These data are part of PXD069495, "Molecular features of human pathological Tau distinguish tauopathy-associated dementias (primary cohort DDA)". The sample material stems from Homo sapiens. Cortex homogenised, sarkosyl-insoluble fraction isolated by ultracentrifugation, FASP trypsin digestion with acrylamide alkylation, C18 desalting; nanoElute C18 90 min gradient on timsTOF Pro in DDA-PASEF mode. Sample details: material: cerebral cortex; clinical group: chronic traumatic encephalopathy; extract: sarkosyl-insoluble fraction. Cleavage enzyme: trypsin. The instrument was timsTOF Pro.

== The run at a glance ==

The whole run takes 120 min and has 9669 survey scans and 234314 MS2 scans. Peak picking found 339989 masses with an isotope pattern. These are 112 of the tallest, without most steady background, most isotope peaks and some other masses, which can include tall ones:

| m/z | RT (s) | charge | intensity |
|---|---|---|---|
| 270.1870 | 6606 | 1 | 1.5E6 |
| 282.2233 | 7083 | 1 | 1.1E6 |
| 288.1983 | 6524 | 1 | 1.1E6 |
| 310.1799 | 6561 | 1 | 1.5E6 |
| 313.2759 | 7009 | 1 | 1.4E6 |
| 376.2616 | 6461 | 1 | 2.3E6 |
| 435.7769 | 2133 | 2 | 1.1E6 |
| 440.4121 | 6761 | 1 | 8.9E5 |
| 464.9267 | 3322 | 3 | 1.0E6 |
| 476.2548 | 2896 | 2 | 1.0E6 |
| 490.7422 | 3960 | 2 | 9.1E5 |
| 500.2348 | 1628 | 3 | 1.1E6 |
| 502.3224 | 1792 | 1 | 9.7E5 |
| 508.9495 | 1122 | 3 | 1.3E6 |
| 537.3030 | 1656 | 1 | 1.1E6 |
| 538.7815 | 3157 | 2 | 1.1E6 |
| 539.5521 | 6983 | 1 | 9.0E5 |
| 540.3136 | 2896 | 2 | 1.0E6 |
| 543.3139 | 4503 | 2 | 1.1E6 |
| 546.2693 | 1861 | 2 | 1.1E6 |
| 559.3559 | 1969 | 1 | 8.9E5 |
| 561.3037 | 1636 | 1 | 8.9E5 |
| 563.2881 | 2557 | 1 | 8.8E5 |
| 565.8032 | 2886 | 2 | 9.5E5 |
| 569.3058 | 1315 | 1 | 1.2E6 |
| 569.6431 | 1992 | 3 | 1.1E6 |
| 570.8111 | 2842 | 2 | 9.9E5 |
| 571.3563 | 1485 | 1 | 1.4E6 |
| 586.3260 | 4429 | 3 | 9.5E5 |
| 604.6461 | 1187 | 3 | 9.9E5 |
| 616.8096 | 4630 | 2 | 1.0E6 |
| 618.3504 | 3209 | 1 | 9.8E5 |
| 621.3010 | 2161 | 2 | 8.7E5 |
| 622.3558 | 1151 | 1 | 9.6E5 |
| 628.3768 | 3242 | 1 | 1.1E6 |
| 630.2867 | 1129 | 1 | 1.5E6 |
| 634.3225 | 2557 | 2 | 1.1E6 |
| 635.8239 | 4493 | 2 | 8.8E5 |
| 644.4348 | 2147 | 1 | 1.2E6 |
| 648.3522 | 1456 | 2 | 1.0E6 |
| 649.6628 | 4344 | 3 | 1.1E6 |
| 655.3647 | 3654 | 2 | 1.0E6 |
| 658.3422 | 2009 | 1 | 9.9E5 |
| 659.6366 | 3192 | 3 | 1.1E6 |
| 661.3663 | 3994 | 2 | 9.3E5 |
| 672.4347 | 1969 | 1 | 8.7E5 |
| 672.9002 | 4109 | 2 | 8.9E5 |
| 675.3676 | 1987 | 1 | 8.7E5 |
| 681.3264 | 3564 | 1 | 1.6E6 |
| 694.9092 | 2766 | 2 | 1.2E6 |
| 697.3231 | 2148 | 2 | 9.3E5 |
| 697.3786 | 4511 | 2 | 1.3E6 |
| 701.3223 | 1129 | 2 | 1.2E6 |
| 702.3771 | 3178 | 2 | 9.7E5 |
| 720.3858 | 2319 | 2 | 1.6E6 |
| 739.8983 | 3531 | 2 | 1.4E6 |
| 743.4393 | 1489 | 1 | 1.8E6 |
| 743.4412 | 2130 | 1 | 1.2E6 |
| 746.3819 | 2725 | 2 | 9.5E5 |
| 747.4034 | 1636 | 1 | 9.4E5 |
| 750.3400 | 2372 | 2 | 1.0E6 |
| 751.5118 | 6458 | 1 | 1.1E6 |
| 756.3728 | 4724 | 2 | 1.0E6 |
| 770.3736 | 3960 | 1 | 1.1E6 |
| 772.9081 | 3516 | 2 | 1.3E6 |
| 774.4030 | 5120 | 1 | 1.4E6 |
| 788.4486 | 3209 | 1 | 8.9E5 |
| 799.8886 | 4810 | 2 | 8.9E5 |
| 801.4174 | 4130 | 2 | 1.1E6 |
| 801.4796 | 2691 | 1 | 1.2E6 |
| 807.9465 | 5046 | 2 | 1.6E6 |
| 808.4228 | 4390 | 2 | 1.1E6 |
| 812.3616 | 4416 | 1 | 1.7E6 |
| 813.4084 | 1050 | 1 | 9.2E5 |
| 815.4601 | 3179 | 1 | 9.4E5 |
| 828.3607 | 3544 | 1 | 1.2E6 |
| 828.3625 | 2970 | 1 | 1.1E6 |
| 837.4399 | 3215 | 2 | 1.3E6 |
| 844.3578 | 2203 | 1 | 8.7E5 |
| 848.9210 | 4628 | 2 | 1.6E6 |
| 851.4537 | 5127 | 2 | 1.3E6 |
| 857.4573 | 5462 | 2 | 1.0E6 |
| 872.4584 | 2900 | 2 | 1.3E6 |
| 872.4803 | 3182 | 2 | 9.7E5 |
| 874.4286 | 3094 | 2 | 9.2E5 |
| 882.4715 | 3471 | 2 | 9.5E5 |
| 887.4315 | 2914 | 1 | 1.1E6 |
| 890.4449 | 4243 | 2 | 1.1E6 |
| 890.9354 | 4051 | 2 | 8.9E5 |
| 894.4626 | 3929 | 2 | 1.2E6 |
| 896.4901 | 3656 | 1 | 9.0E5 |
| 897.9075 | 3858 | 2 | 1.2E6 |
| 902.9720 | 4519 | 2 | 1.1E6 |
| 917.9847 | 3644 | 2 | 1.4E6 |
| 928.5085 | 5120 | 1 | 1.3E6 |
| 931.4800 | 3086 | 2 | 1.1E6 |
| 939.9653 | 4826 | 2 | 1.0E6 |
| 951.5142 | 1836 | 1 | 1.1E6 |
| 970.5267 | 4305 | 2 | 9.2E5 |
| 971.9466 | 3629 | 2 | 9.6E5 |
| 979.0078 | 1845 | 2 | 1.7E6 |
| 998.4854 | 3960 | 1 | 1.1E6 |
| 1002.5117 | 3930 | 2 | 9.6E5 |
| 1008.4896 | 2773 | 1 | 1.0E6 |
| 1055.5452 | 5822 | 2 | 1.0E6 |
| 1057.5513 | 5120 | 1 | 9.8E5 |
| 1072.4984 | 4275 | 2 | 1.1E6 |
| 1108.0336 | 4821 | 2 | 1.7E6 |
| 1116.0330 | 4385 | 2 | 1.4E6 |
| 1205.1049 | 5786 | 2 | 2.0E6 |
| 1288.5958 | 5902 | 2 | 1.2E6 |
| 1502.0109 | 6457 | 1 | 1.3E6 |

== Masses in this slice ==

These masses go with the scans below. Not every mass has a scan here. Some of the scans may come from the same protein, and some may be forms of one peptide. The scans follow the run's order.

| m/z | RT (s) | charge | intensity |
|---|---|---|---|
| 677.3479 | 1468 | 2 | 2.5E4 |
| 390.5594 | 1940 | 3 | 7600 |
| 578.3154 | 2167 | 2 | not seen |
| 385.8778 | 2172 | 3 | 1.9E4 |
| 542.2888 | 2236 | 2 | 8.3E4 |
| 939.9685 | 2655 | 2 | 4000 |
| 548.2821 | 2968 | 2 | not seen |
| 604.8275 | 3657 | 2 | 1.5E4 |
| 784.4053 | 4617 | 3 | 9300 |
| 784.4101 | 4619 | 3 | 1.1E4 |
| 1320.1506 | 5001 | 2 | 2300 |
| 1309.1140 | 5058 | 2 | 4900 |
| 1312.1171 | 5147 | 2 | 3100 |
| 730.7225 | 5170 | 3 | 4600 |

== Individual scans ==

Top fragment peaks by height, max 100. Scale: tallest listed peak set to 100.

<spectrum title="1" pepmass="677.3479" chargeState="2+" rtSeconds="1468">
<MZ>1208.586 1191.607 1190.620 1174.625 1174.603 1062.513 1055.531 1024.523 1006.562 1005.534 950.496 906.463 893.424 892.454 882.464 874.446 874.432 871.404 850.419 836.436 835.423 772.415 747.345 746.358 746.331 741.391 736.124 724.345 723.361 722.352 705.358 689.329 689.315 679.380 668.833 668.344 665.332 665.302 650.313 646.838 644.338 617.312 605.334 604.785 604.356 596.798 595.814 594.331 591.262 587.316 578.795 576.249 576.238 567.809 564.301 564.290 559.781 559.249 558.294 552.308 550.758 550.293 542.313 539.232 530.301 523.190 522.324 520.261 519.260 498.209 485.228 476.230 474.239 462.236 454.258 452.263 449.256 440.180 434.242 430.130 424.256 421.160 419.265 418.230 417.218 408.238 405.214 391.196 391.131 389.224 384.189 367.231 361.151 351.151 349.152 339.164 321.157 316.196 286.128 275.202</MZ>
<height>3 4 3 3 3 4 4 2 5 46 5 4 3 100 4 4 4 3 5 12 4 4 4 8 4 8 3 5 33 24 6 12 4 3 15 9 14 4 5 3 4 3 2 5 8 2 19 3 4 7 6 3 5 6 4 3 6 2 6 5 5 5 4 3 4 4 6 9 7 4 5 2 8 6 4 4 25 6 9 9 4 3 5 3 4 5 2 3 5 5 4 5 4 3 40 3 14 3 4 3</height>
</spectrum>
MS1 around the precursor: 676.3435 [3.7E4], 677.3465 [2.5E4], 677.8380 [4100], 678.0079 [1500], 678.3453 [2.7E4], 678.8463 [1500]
Top candidate: YGQLGLGTDC[Propionamide]KK (prob. 0.99)
Explained peaks:
321.157  a3
349.152  b3
391.131  int. TDC[Propionamide]
434.242  a4
449.256  y3
462.236  b4
519.260  b5
558.294  y10-H2O++
564.290  y4
595.814  y11++
665.332  y5
668.344  p-H2O++
668.833  p-NH3++
722.352  y6
835.423  y7
874.446  y8-H2O
892.454  y8
1005.534  y9
1190.620  y11

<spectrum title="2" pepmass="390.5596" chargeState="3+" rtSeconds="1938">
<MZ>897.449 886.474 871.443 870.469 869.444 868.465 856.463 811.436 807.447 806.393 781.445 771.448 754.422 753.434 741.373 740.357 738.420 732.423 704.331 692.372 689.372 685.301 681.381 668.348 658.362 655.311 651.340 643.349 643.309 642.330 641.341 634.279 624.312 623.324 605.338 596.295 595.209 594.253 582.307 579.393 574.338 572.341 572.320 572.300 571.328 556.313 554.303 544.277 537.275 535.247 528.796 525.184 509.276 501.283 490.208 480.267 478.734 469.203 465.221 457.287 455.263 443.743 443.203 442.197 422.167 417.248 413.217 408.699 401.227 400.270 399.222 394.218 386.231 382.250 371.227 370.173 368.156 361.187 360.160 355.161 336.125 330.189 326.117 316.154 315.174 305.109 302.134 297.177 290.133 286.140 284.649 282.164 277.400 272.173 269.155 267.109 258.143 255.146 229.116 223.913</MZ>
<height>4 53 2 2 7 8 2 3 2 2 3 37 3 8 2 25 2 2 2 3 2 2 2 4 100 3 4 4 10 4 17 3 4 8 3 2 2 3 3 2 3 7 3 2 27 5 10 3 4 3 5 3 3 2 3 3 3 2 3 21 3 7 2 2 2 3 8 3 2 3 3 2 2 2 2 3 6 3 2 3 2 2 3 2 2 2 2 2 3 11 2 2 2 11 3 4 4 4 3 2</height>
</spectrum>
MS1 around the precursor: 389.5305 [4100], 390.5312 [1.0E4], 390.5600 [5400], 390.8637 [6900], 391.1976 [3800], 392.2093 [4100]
Top candidate: IGLDLSNGKPR (prob. 0.99)
Explained peaks:
255.146  y2-NH3
272.173  y2
286.140  int. GLD
371.227  a4
386.231  y7++
399.222  b4
400.270  y3
443.743  y8++
457.287  y4
528.796  y10++
554.303  y5-NH3
571.328  y5
641.341  y6-NH3
658.362  y6
753.434  y7-H2O
754.422  y7-NH3
771.448  y7
868.465  y8-H2O
869.444  y8-NH3
886.474  y8

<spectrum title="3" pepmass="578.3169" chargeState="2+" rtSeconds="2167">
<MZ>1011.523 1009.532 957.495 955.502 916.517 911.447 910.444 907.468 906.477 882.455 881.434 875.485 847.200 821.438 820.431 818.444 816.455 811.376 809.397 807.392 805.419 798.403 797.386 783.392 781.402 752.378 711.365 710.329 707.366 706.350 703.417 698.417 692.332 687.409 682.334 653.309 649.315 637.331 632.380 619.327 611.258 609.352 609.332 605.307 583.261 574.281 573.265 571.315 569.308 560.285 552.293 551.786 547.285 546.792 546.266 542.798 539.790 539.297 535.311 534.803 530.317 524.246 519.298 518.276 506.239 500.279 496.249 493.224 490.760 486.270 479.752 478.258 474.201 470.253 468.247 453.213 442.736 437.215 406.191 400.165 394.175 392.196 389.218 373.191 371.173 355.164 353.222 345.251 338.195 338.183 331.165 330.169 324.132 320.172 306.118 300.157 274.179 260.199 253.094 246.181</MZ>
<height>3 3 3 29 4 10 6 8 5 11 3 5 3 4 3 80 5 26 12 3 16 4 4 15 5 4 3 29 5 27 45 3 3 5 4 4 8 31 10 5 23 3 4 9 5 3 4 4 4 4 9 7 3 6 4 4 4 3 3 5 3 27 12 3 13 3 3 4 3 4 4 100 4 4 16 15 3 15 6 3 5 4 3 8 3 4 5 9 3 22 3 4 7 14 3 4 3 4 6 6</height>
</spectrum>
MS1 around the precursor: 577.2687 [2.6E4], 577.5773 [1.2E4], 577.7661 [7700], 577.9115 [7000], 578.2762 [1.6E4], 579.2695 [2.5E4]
Top candidate: SLHDALC[Propionamide]VVK (prob. 0.99)
Explained peaks:
246.181  y2
253.094  int. HD
300.157  int. DAL
320.172  b3-H2O
324.132  int. HDA
338.183  b3
345.251  y3
373.191  int. C[Propionamide]VV
406.191  b7++
437.215  int. LHDA
453.213  b4
474.201  int. DALC[Propionamide]
478.258  y8++
496.249  a5
506.239  b5-H2O
519.298  y4
524.246  b5
534.803  y9++
569.308  p-H2O++
609.332  a6
632.380  y5
637.331  b6
703.417  y6
811.376  b7
818.444  y7
882.455  a8
910.444  b8
955.502  y8

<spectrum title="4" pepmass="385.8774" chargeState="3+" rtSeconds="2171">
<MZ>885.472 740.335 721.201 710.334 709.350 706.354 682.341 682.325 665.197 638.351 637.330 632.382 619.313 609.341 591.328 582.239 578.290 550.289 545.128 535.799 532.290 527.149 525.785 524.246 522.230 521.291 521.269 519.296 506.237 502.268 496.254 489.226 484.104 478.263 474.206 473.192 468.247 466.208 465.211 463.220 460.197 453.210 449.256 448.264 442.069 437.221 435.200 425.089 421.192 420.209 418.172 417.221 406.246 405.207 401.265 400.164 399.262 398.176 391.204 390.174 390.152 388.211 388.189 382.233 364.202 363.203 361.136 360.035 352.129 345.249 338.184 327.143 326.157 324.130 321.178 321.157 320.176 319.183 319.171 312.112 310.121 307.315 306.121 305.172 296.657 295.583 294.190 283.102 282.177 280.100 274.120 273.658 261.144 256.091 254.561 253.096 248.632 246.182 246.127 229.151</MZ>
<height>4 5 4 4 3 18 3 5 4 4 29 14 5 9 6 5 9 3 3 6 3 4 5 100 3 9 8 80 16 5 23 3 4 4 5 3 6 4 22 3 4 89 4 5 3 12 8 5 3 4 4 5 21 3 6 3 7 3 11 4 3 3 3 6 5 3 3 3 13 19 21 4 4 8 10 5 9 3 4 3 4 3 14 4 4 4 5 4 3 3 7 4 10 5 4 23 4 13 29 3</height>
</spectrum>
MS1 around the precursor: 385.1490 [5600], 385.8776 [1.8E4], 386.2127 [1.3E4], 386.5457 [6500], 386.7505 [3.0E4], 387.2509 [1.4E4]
Same neutral mass as scan 3, in a different charge state and at about the same time. Recurring here: that scan's b4, b5, b6, y2, y3, y4, y5 and y8++.
Top candidate: SLHDALC[Propionamide]VVK (prob. 0.99)
Explained peaks:
229.151  y2-NH3
246.127  int. C[Propionamide]V-CO
246.182  y2
253.096  int. HD
274.120  int. C[Propionamide]V
319.171  b6++
320.176  b3-H2O
324.130  int. HDA
338.184  b3
345.249  y3
435.200  b4-H2O
453.210  b4
474.206  int. DALC[Propionamide]
478.263  y8++
496.254  b9-H2O++
502.268  y4-NH3
506.237  b5-H2O
519.296  y4
524.246  b5
525.785  y9-H2O++
609.341  a6
619.313  b6-H2O
632.382  y5
637.330  b6

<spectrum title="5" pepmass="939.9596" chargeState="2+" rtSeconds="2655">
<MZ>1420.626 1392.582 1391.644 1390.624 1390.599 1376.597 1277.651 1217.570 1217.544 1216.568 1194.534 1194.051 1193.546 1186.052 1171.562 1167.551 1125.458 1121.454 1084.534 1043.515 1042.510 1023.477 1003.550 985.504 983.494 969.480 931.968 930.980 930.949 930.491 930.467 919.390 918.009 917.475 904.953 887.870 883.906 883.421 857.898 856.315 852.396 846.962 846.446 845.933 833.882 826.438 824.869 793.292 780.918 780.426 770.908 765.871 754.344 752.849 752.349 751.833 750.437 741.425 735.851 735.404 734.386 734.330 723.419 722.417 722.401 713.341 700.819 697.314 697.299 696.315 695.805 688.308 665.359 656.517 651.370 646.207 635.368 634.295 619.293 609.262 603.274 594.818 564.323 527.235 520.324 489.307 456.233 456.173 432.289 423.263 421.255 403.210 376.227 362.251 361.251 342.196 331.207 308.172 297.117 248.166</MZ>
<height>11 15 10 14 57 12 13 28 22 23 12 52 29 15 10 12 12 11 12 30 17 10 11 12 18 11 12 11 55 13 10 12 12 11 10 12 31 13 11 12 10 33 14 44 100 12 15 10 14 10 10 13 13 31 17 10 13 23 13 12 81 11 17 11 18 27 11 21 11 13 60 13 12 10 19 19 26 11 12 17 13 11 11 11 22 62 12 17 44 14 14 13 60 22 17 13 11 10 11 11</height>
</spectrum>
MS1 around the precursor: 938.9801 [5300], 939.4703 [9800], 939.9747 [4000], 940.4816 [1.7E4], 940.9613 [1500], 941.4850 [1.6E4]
Top candidate: IVYIC[Propionamide]C[Propionamide]GEDHTAALTK (prob. 0.99)
Explained peaks:
361.251  y3
376.227  b3
432.289  y4
489.307  b4
695.805  y12++
723.419  y7-H2O
741.425  y7
752.349  y13++
824.869  y14-H2O++
833.882  y14++
857.898  b15-H2O++
883.421  y15++
930.949  p-H2O++
985.504  y9
1023.477  b8
1042.510  y10
1216.568  y11
1217.570  y11 isotope
1376.597  b11
1390.599  y12

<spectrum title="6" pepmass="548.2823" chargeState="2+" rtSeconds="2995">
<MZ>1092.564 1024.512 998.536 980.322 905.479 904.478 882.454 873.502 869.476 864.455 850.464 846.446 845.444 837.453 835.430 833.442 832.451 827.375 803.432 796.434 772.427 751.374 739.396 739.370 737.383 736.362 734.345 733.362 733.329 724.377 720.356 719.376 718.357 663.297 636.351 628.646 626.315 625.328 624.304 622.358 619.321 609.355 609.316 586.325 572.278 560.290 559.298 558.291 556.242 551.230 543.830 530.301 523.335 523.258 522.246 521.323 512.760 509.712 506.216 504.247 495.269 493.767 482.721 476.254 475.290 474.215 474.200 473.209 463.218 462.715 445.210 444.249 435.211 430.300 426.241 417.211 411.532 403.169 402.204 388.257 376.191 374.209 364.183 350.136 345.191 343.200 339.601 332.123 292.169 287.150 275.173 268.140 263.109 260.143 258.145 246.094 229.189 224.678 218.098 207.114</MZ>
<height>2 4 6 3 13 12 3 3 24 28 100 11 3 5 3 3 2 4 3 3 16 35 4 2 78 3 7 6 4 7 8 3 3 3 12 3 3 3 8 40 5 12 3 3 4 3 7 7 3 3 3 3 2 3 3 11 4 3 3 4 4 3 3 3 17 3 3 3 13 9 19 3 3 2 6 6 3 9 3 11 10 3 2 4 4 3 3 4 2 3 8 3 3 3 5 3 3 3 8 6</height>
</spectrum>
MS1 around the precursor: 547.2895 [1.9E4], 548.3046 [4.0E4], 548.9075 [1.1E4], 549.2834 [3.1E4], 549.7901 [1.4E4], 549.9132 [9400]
Top candidate: AC[Propionamide]LDFSLQK (prob. 0.99)
Explained peaks:
218.098  a2
246.094  b2
258.145  y2-NH3
275.173  y2
332.123  int. DFS-H2O
350.136  int. DFS
388.257  y3
463.218  int. LDFS
474.200  b4
475.290  y4
476.254  int. FSLQ
504.247  y8-NH3++
512.760  y8++
622.358  y5
719.376  y6-H2O
720.356  y6-NH3
737.383  y6
832.451  y7-H2O
833.442  y7-NH3
850.464  y7
1024.512  y8

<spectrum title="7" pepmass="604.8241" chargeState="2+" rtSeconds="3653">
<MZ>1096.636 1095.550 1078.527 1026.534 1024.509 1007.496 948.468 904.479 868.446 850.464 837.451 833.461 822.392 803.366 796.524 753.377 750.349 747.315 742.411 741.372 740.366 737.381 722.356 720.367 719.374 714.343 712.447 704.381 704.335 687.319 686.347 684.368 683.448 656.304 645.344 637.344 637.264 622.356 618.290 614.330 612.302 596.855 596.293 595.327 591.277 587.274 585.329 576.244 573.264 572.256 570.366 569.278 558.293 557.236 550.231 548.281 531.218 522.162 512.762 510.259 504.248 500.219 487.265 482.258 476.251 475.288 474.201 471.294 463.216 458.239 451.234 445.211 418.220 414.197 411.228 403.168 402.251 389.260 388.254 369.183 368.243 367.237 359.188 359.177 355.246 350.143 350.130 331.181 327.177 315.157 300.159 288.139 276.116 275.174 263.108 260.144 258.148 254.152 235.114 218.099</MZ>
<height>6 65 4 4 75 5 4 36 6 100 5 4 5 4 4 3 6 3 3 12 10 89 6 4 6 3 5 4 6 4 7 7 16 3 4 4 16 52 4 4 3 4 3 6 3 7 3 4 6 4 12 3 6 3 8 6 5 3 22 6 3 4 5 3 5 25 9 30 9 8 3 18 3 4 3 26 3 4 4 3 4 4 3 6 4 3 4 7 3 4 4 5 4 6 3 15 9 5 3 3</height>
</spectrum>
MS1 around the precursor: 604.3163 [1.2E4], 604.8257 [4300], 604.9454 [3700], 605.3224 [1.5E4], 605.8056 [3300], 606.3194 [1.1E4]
Compared with scan 6, this peptide measures about 113.08 Da heavier. Recurring here: scan 6's y2, y3, y4, y5, y6, y7, y8 and y8++. Moved by the same mass: scan 6's b2 to 359.177 (b3 here), b4 to 587.274 (b5 here).
Top candidate: IAC[Propionamide]LDFSLQK (prob. 0.99)
Explained peaks:
258.148  y2-NH3
260.144  int. C[Propionamide]L-CO
275.174  y2
288.139  int. C[Propionamide]L
331.181  a3
359.177  b3
388.254  y3
403.168  int. C[Propionamide]LD
463.216  int. LDFS
474.201  int. AC[Propionamide]LD
475.288  y4
476.251  int. FSLQ
504.248  y8-NH3++
512.762  y8++
548.281  y9++
550.231  int. C[Propionamide]LDF
569.278  b5-H2O
587.274  b5
622.356  y5
719.374  y6-H2O
720.367  y6-NH3
737.381  y6
803.366  b7-H2O
850.464  y7
1007.496  y8-NH3
1024.509  y8
1078.527  y9-NH3
1095.550  y9

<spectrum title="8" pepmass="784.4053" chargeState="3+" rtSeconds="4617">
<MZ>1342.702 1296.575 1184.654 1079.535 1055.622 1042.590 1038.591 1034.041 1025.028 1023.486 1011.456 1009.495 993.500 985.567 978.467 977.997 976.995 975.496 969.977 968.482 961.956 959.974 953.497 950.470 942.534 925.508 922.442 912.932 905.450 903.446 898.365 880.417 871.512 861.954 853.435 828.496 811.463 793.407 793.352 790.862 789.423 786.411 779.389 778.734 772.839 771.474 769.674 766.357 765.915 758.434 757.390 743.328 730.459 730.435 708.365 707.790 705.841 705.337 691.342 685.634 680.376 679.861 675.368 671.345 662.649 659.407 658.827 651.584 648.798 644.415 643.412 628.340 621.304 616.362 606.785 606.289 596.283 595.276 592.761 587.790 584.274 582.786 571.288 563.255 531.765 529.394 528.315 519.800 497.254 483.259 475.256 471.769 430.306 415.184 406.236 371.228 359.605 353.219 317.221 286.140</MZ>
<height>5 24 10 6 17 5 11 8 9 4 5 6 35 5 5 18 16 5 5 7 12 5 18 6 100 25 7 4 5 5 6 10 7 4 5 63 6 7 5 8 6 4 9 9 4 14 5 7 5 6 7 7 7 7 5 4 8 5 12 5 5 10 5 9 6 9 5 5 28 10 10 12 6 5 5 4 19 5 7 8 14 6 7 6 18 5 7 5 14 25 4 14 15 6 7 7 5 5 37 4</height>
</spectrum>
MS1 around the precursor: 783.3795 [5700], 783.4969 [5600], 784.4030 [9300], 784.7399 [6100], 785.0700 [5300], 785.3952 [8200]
Top candidate: N[Deamidated]GLLTEHNIC[Propionamide]EINGQNVIGLK (prob. 0.98)
Explained peaks:
286.140  b3
317.221  y3
406.236  y8-NH3++
430.306  y4
471.769  y9++
497.254  b9++
519.800  y10-NH3++
528.315  y10++
584.274  b10++
643.412  y6
648.798  b11++
671.345  y12-NH3++
679.861  y12++
705.337  b12++
705.841  b12++ isotope
771.474  y7
778.734  p-NH3+++
790.862  b14++
793.407  y14++
811.463  y8-NH3
828.496  y8
853.435  y15-NH3++
861.954  y15++
880.417  b8
925.508  y9-NH3
942.534  y9
968.482  y17-NH3++
975.496  b9-H2O
976.995  y17++
993.500  b9
1009.495  b18-NH3++
1025.028  y18-NH3++
1038.591  y10-NH3
1055.622  y10
1184.654  y11
1296.575  b11

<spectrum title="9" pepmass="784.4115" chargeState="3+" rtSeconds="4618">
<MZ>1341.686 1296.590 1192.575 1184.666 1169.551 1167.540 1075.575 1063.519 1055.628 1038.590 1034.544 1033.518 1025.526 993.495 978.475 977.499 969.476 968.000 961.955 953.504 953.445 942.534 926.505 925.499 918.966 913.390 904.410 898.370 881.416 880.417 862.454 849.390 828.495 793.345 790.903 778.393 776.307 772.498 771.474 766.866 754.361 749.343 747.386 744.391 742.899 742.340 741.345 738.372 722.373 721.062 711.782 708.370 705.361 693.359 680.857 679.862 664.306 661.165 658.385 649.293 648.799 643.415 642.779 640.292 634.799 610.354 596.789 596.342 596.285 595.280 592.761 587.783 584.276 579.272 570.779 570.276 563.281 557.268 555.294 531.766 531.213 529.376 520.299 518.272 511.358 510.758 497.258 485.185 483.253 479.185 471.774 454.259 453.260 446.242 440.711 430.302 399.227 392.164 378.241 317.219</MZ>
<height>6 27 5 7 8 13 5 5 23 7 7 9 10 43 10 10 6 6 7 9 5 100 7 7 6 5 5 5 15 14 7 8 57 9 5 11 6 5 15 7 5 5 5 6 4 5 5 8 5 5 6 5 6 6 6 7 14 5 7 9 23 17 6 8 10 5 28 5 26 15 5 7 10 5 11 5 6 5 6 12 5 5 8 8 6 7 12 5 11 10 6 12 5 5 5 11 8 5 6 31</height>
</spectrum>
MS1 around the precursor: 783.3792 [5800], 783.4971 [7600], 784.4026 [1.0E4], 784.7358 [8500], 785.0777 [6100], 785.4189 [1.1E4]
The same precursor as scan 8 and at about the same time. Shared peaks include scan 8's y6, y7, y8, y9, y9++, y10, y11 and y12++.
Top candidate: N[Deamidated]GLLTEHNIC[Propionamide]EINGQNVIGLK (prob. 0.80); else NGLLTEHN[Deamidated]IC[Propionamide]EINGQNVIGLK (prob. 0.20)
Localization is not certain.
Explained peaks (top candidate):
317.219  y3
399.227  b4
430.302  y4
440.711  b8++
471.774  y9++
483.253  b5-NH3
497.258  b9++
529.376  y5
584.276  b10++
640.292  b11-NH3++
643.415  y6
648.799  b11++
679.862  y12++
749.343  b7-NH3
771.474  y7
778.393  p-H2O+++
828.495  y8
880.417  b8
881.416  b8 isotope
925.499  y9-NH3
926.505  y9-NH3 isotope
942.534  y9
968.000  y17-H2O++
993.495  b9
1038.590  y10-NH3
1055.628  y10
1167.540  b10
1184.666  y11
1296.590  b11
1341.686  y12-NH3

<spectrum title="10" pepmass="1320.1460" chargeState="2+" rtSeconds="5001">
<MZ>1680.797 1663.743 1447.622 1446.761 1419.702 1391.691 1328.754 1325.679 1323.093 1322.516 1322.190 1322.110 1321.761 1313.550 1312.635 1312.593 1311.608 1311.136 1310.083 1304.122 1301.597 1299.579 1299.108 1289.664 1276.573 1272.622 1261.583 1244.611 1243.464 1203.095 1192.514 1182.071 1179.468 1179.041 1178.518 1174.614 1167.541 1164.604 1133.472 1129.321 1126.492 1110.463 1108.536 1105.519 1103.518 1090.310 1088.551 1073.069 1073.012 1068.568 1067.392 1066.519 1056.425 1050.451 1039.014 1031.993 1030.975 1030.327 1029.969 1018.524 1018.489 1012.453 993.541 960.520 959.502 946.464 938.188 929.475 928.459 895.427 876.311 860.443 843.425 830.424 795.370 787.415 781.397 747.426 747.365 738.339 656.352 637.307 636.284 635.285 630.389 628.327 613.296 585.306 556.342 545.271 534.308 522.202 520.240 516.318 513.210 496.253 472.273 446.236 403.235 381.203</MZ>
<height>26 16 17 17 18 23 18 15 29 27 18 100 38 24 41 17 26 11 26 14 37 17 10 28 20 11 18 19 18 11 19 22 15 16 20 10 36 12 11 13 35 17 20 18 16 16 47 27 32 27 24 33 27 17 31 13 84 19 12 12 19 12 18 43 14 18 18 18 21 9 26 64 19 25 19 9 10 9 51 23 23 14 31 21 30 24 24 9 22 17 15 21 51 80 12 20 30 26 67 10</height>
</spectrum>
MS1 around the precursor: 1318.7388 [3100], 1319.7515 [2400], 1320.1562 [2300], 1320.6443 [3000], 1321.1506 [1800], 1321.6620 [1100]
Top candidate: YINENLIVNTDELGRDC[Trioxidation]LINAAK (prob. 0.30); else none of these (prob. 0.70)
Explained peaks:
403.235  y4
516.318  y5
520.240  b4
747.365  b6
843.425  b7-NH3
860.443  b7
895.427  y8
959.502  b8
1108.536  y10
1167.541  b20-NH3++
1174.614  b10
1182.071  y21++
1272.622  b11-NH3
1311.136  p-H2O++
1663.743  y15-NH3
1680.797  y15

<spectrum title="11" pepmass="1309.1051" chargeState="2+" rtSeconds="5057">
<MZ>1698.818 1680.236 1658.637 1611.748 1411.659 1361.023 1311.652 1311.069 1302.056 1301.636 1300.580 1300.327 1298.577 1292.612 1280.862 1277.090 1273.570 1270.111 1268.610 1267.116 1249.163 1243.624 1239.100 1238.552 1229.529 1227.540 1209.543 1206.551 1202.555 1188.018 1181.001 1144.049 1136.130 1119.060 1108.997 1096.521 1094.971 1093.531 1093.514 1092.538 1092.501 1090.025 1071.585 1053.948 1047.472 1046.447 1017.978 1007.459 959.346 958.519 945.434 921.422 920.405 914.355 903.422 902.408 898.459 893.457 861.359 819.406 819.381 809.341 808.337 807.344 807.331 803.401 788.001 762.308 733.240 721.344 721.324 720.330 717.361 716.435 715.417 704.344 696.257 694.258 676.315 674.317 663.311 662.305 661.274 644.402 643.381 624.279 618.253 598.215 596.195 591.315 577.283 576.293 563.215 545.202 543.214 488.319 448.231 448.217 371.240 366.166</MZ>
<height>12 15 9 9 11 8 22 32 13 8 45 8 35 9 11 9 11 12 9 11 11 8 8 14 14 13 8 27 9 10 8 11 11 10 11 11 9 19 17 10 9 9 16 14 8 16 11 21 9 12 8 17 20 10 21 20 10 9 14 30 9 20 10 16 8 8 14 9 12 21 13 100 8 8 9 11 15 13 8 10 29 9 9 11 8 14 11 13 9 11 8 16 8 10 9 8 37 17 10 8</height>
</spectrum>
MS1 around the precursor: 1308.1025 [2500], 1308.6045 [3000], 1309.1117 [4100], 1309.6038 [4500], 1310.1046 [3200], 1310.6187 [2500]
Top candidate: SQMESMLISGYALNC[Propionamide]VVGSQGM[Oxidation]PK (prob. 0.99)
Explained peaks:
448.217  y4
545.202  b5-H2O
563.215  b5
663.311  y6
694.258  b6
720.330  y7
807.344  b7
819.406  y8
902.408  b8-H2O
920.405  b8
1007.459  b9
1046.447  b10-H2O
1092.501  y10
1206.551  y11
1209.543  b11-H2O
1227.540  b11
1298.577  b12
1300.580  p-NH3++
1301.636  y12-H2O
1411.659  b13

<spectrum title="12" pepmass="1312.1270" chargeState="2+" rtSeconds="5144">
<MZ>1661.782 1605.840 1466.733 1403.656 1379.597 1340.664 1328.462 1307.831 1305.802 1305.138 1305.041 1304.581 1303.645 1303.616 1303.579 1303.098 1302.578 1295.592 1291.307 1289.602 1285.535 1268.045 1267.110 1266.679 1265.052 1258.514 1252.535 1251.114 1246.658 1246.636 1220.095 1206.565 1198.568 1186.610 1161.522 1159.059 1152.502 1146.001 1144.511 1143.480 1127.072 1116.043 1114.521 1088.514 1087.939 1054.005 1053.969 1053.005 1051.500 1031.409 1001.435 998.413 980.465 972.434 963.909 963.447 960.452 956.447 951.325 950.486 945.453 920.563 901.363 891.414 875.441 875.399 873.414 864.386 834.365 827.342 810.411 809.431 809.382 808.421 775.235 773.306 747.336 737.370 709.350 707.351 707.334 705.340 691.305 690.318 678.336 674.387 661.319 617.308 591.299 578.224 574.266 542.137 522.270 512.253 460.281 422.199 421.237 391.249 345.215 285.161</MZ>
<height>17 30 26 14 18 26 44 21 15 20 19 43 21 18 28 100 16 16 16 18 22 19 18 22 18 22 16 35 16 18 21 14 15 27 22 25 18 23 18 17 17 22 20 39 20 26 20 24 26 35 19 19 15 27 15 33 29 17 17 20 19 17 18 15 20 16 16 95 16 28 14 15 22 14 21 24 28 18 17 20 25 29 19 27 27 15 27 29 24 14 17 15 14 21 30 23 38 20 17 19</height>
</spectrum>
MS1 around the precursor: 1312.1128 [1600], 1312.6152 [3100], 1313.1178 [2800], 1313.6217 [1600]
Top candidate: GQVYAWGLDSDGQLGLVGSEEC[Propionamide]IR (prob. 0.90)
Explained peaks:
285.161  b3
574.266  y4-NH3
591.299  y4
705.340  b6
707.351  y13-H2O++
864.386  y7
875.441  b8
945.453  y8-H2O
963.447  y8
1053.005  y19++
1088.514  y20++
1161.522  y21-NH3++
1246.636  y11
1303.098  p-H2O++
1303.616  p-NH3++

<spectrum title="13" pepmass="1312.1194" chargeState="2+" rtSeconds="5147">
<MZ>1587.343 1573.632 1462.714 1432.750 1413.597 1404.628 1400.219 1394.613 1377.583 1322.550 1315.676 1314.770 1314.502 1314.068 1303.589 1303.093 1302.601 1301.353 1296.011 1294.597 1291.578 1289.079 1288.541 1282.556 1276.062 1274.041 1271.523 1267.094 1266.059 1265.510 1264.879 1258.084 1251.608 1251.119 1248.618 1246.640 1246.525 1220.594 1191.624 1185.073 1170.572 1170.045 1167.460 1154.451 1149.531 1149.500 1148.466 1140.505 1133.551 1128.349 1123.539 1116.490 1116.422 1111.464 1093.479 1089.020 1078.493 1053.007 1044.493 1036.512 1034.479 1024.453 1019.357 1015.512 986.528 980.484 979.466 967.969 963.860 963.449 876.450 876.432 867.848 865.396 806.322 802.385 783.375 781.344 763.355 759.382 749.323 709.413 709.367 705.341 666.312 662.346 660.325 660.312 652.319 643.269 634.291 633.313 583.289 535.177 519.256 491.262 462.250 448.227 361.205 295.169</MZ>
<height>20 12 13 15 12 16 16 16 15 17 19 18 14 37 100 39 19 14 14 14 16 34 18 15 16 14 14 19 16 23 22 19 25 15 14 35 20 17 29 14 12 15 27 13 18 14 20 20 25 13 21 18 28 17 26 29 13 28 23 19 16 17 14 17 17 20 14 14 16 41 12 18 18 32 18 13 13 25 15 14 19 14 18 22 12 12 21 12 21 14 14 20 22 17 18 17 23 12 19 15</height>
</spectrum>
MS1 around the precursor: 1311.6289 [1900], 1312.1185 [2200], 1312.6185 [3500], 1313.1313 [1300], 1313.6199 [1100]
Same precursor as scan 12 and at about the same time. Recurring here: that scan's b6, y8, y11 and y19++.
Top candidate: GQVYAWGLDSDGQLGLVGSEEC[Propionamide]IR (prob. 0.90)
Explained peaks:
448.227  b4
462.250  y3
491.262  a5
519.256  b5
705.341  b6
963.449  y8
1044.493  y19-NH3++
1053.007  y19++
1133.551  y10
1170.045  y21++
1246.640  y11
1303.589  p-NH3++
1377.583  b13

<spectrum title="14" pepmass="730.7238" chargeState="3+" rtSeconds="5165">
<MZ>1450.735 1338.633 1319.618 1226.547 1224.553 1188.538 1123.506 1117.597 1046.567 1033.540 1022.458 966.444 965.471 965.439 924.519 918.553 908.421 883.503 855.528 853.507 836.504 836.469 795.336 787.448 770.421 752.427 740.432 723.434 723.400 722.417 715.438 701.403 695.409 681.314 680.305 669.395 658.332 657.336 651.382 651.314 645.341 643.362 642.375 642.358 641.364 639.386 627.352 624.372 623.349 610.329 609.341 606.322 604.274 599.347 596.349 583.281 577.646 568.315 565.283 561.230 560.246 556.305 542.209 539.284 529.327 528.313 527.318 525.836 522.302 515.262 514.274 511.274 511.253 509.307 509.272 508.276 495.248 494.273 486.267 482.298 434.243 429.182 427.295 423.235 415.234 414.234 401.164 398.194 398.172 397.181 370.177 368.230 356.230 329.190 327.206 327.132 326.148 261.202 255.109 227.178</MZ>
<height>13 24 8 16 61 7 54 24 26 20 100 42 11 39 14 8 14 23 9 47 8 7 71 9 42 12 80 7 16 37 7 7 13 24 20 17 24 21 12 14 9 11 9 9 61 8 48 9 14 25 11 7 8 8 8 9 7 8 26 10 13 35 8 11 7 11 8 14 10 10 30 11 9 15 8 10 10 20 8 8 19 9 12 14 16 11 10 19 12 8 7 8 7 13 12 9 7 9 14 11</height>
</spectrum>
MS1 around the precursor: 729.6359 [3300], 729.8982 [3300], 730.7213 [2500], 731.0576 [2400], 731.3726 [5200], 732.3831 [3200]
Top candidate: ILATGANVILTTGGIDDMC[Propionamide]LK (prob. 0.99)
Explained peaks:
227.178  b2
398.172  y6++
401.164  int. GIDD
434.243  y3
509.307  b6-H2O
527.318  b6
565.283  y4
604.274  y11-NH3++
623.349  b7-H2O
641.364  b7
680.305  y5
722.417  b8-H2O
723.400  b8-NH3
740.432  b8
795.336  y6
836.504  b9-NH3
853.507  b9
908.421  y7
965.439  y8
966.444  y8 isotope
1022.458  y9
1123.506  y10
1224.553  y11
1319.618  y12-H2O
1450.735  y13

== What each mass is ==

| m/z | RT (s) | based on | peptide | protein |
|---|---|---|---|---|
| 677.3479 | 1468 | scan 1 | YGQLGLGTDC[Propionamide]KK | HERC4 |
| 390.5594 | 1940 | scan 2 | IGLDLSNGKPR | TCP1 |
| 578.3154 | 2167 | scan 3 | SLHDALC[Propionamide]VVK | TCP1 |
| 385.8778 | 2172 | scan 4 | SLHDALC[Propionamide]VVK | TCP1 |
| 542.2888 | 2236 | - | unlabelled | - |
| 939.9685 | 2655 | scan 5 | IVYIC[Propionamide]C[Propionamide]GEDHTAALTK | HERC4 |
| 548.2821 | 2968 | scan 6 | AC[Propionamide]LDFSLQK | TCP1 |
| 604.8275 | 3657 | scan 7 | IAC[Propionamide]LDFSLQK | TCP1 |
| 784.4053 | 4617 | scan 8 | N[Deamidated]GLLTEHNIC[Propionamide]EINGQNVIGLK | SDCBP |
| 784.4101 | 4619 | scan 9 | N[Deamidated]GLLTEHNIC[Propionamide]EINGQNVIGLK (site uncertain) | SDCBP |
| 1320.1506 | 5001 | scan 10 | YINENLIVNTDELGRDC[Trioxidation]LINAAK (only a guess) | TCP1, if the peptide is right |
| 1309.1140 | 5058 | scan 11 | SQMESMLISGYALNC[Propionamide]VVGSQGM[Oxidation]PK | TCP1 |
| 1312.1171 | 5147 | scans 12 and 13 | GQVYAWGLDSDGQLGLVGSEEC[Propionamide]IR | HERC4 |
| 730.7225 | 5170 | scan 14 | ILATGANVILTTGGIDDMC[Propionamide]LK | TCP1 |

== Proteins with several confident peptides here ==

- Scans 1, 5, 12 and 13: 3 peptides of Probable E3 ubiquitin-protein ligase HERC4 (HERC4, Q5GLZ8). These scans cover residues 103-126, 166-177 and 244-259 of its 1057 residues.
- Scans 2, 3, 4, 6, 7, 11 and 14: 6 peptides of T-complex protein 1 subunit alpha (TCP1, P17987). These scans cover residues 204-227, 234-243, 278-298, 391-400 and 486-496 of its 556 residues. Scan 10 may belong here too.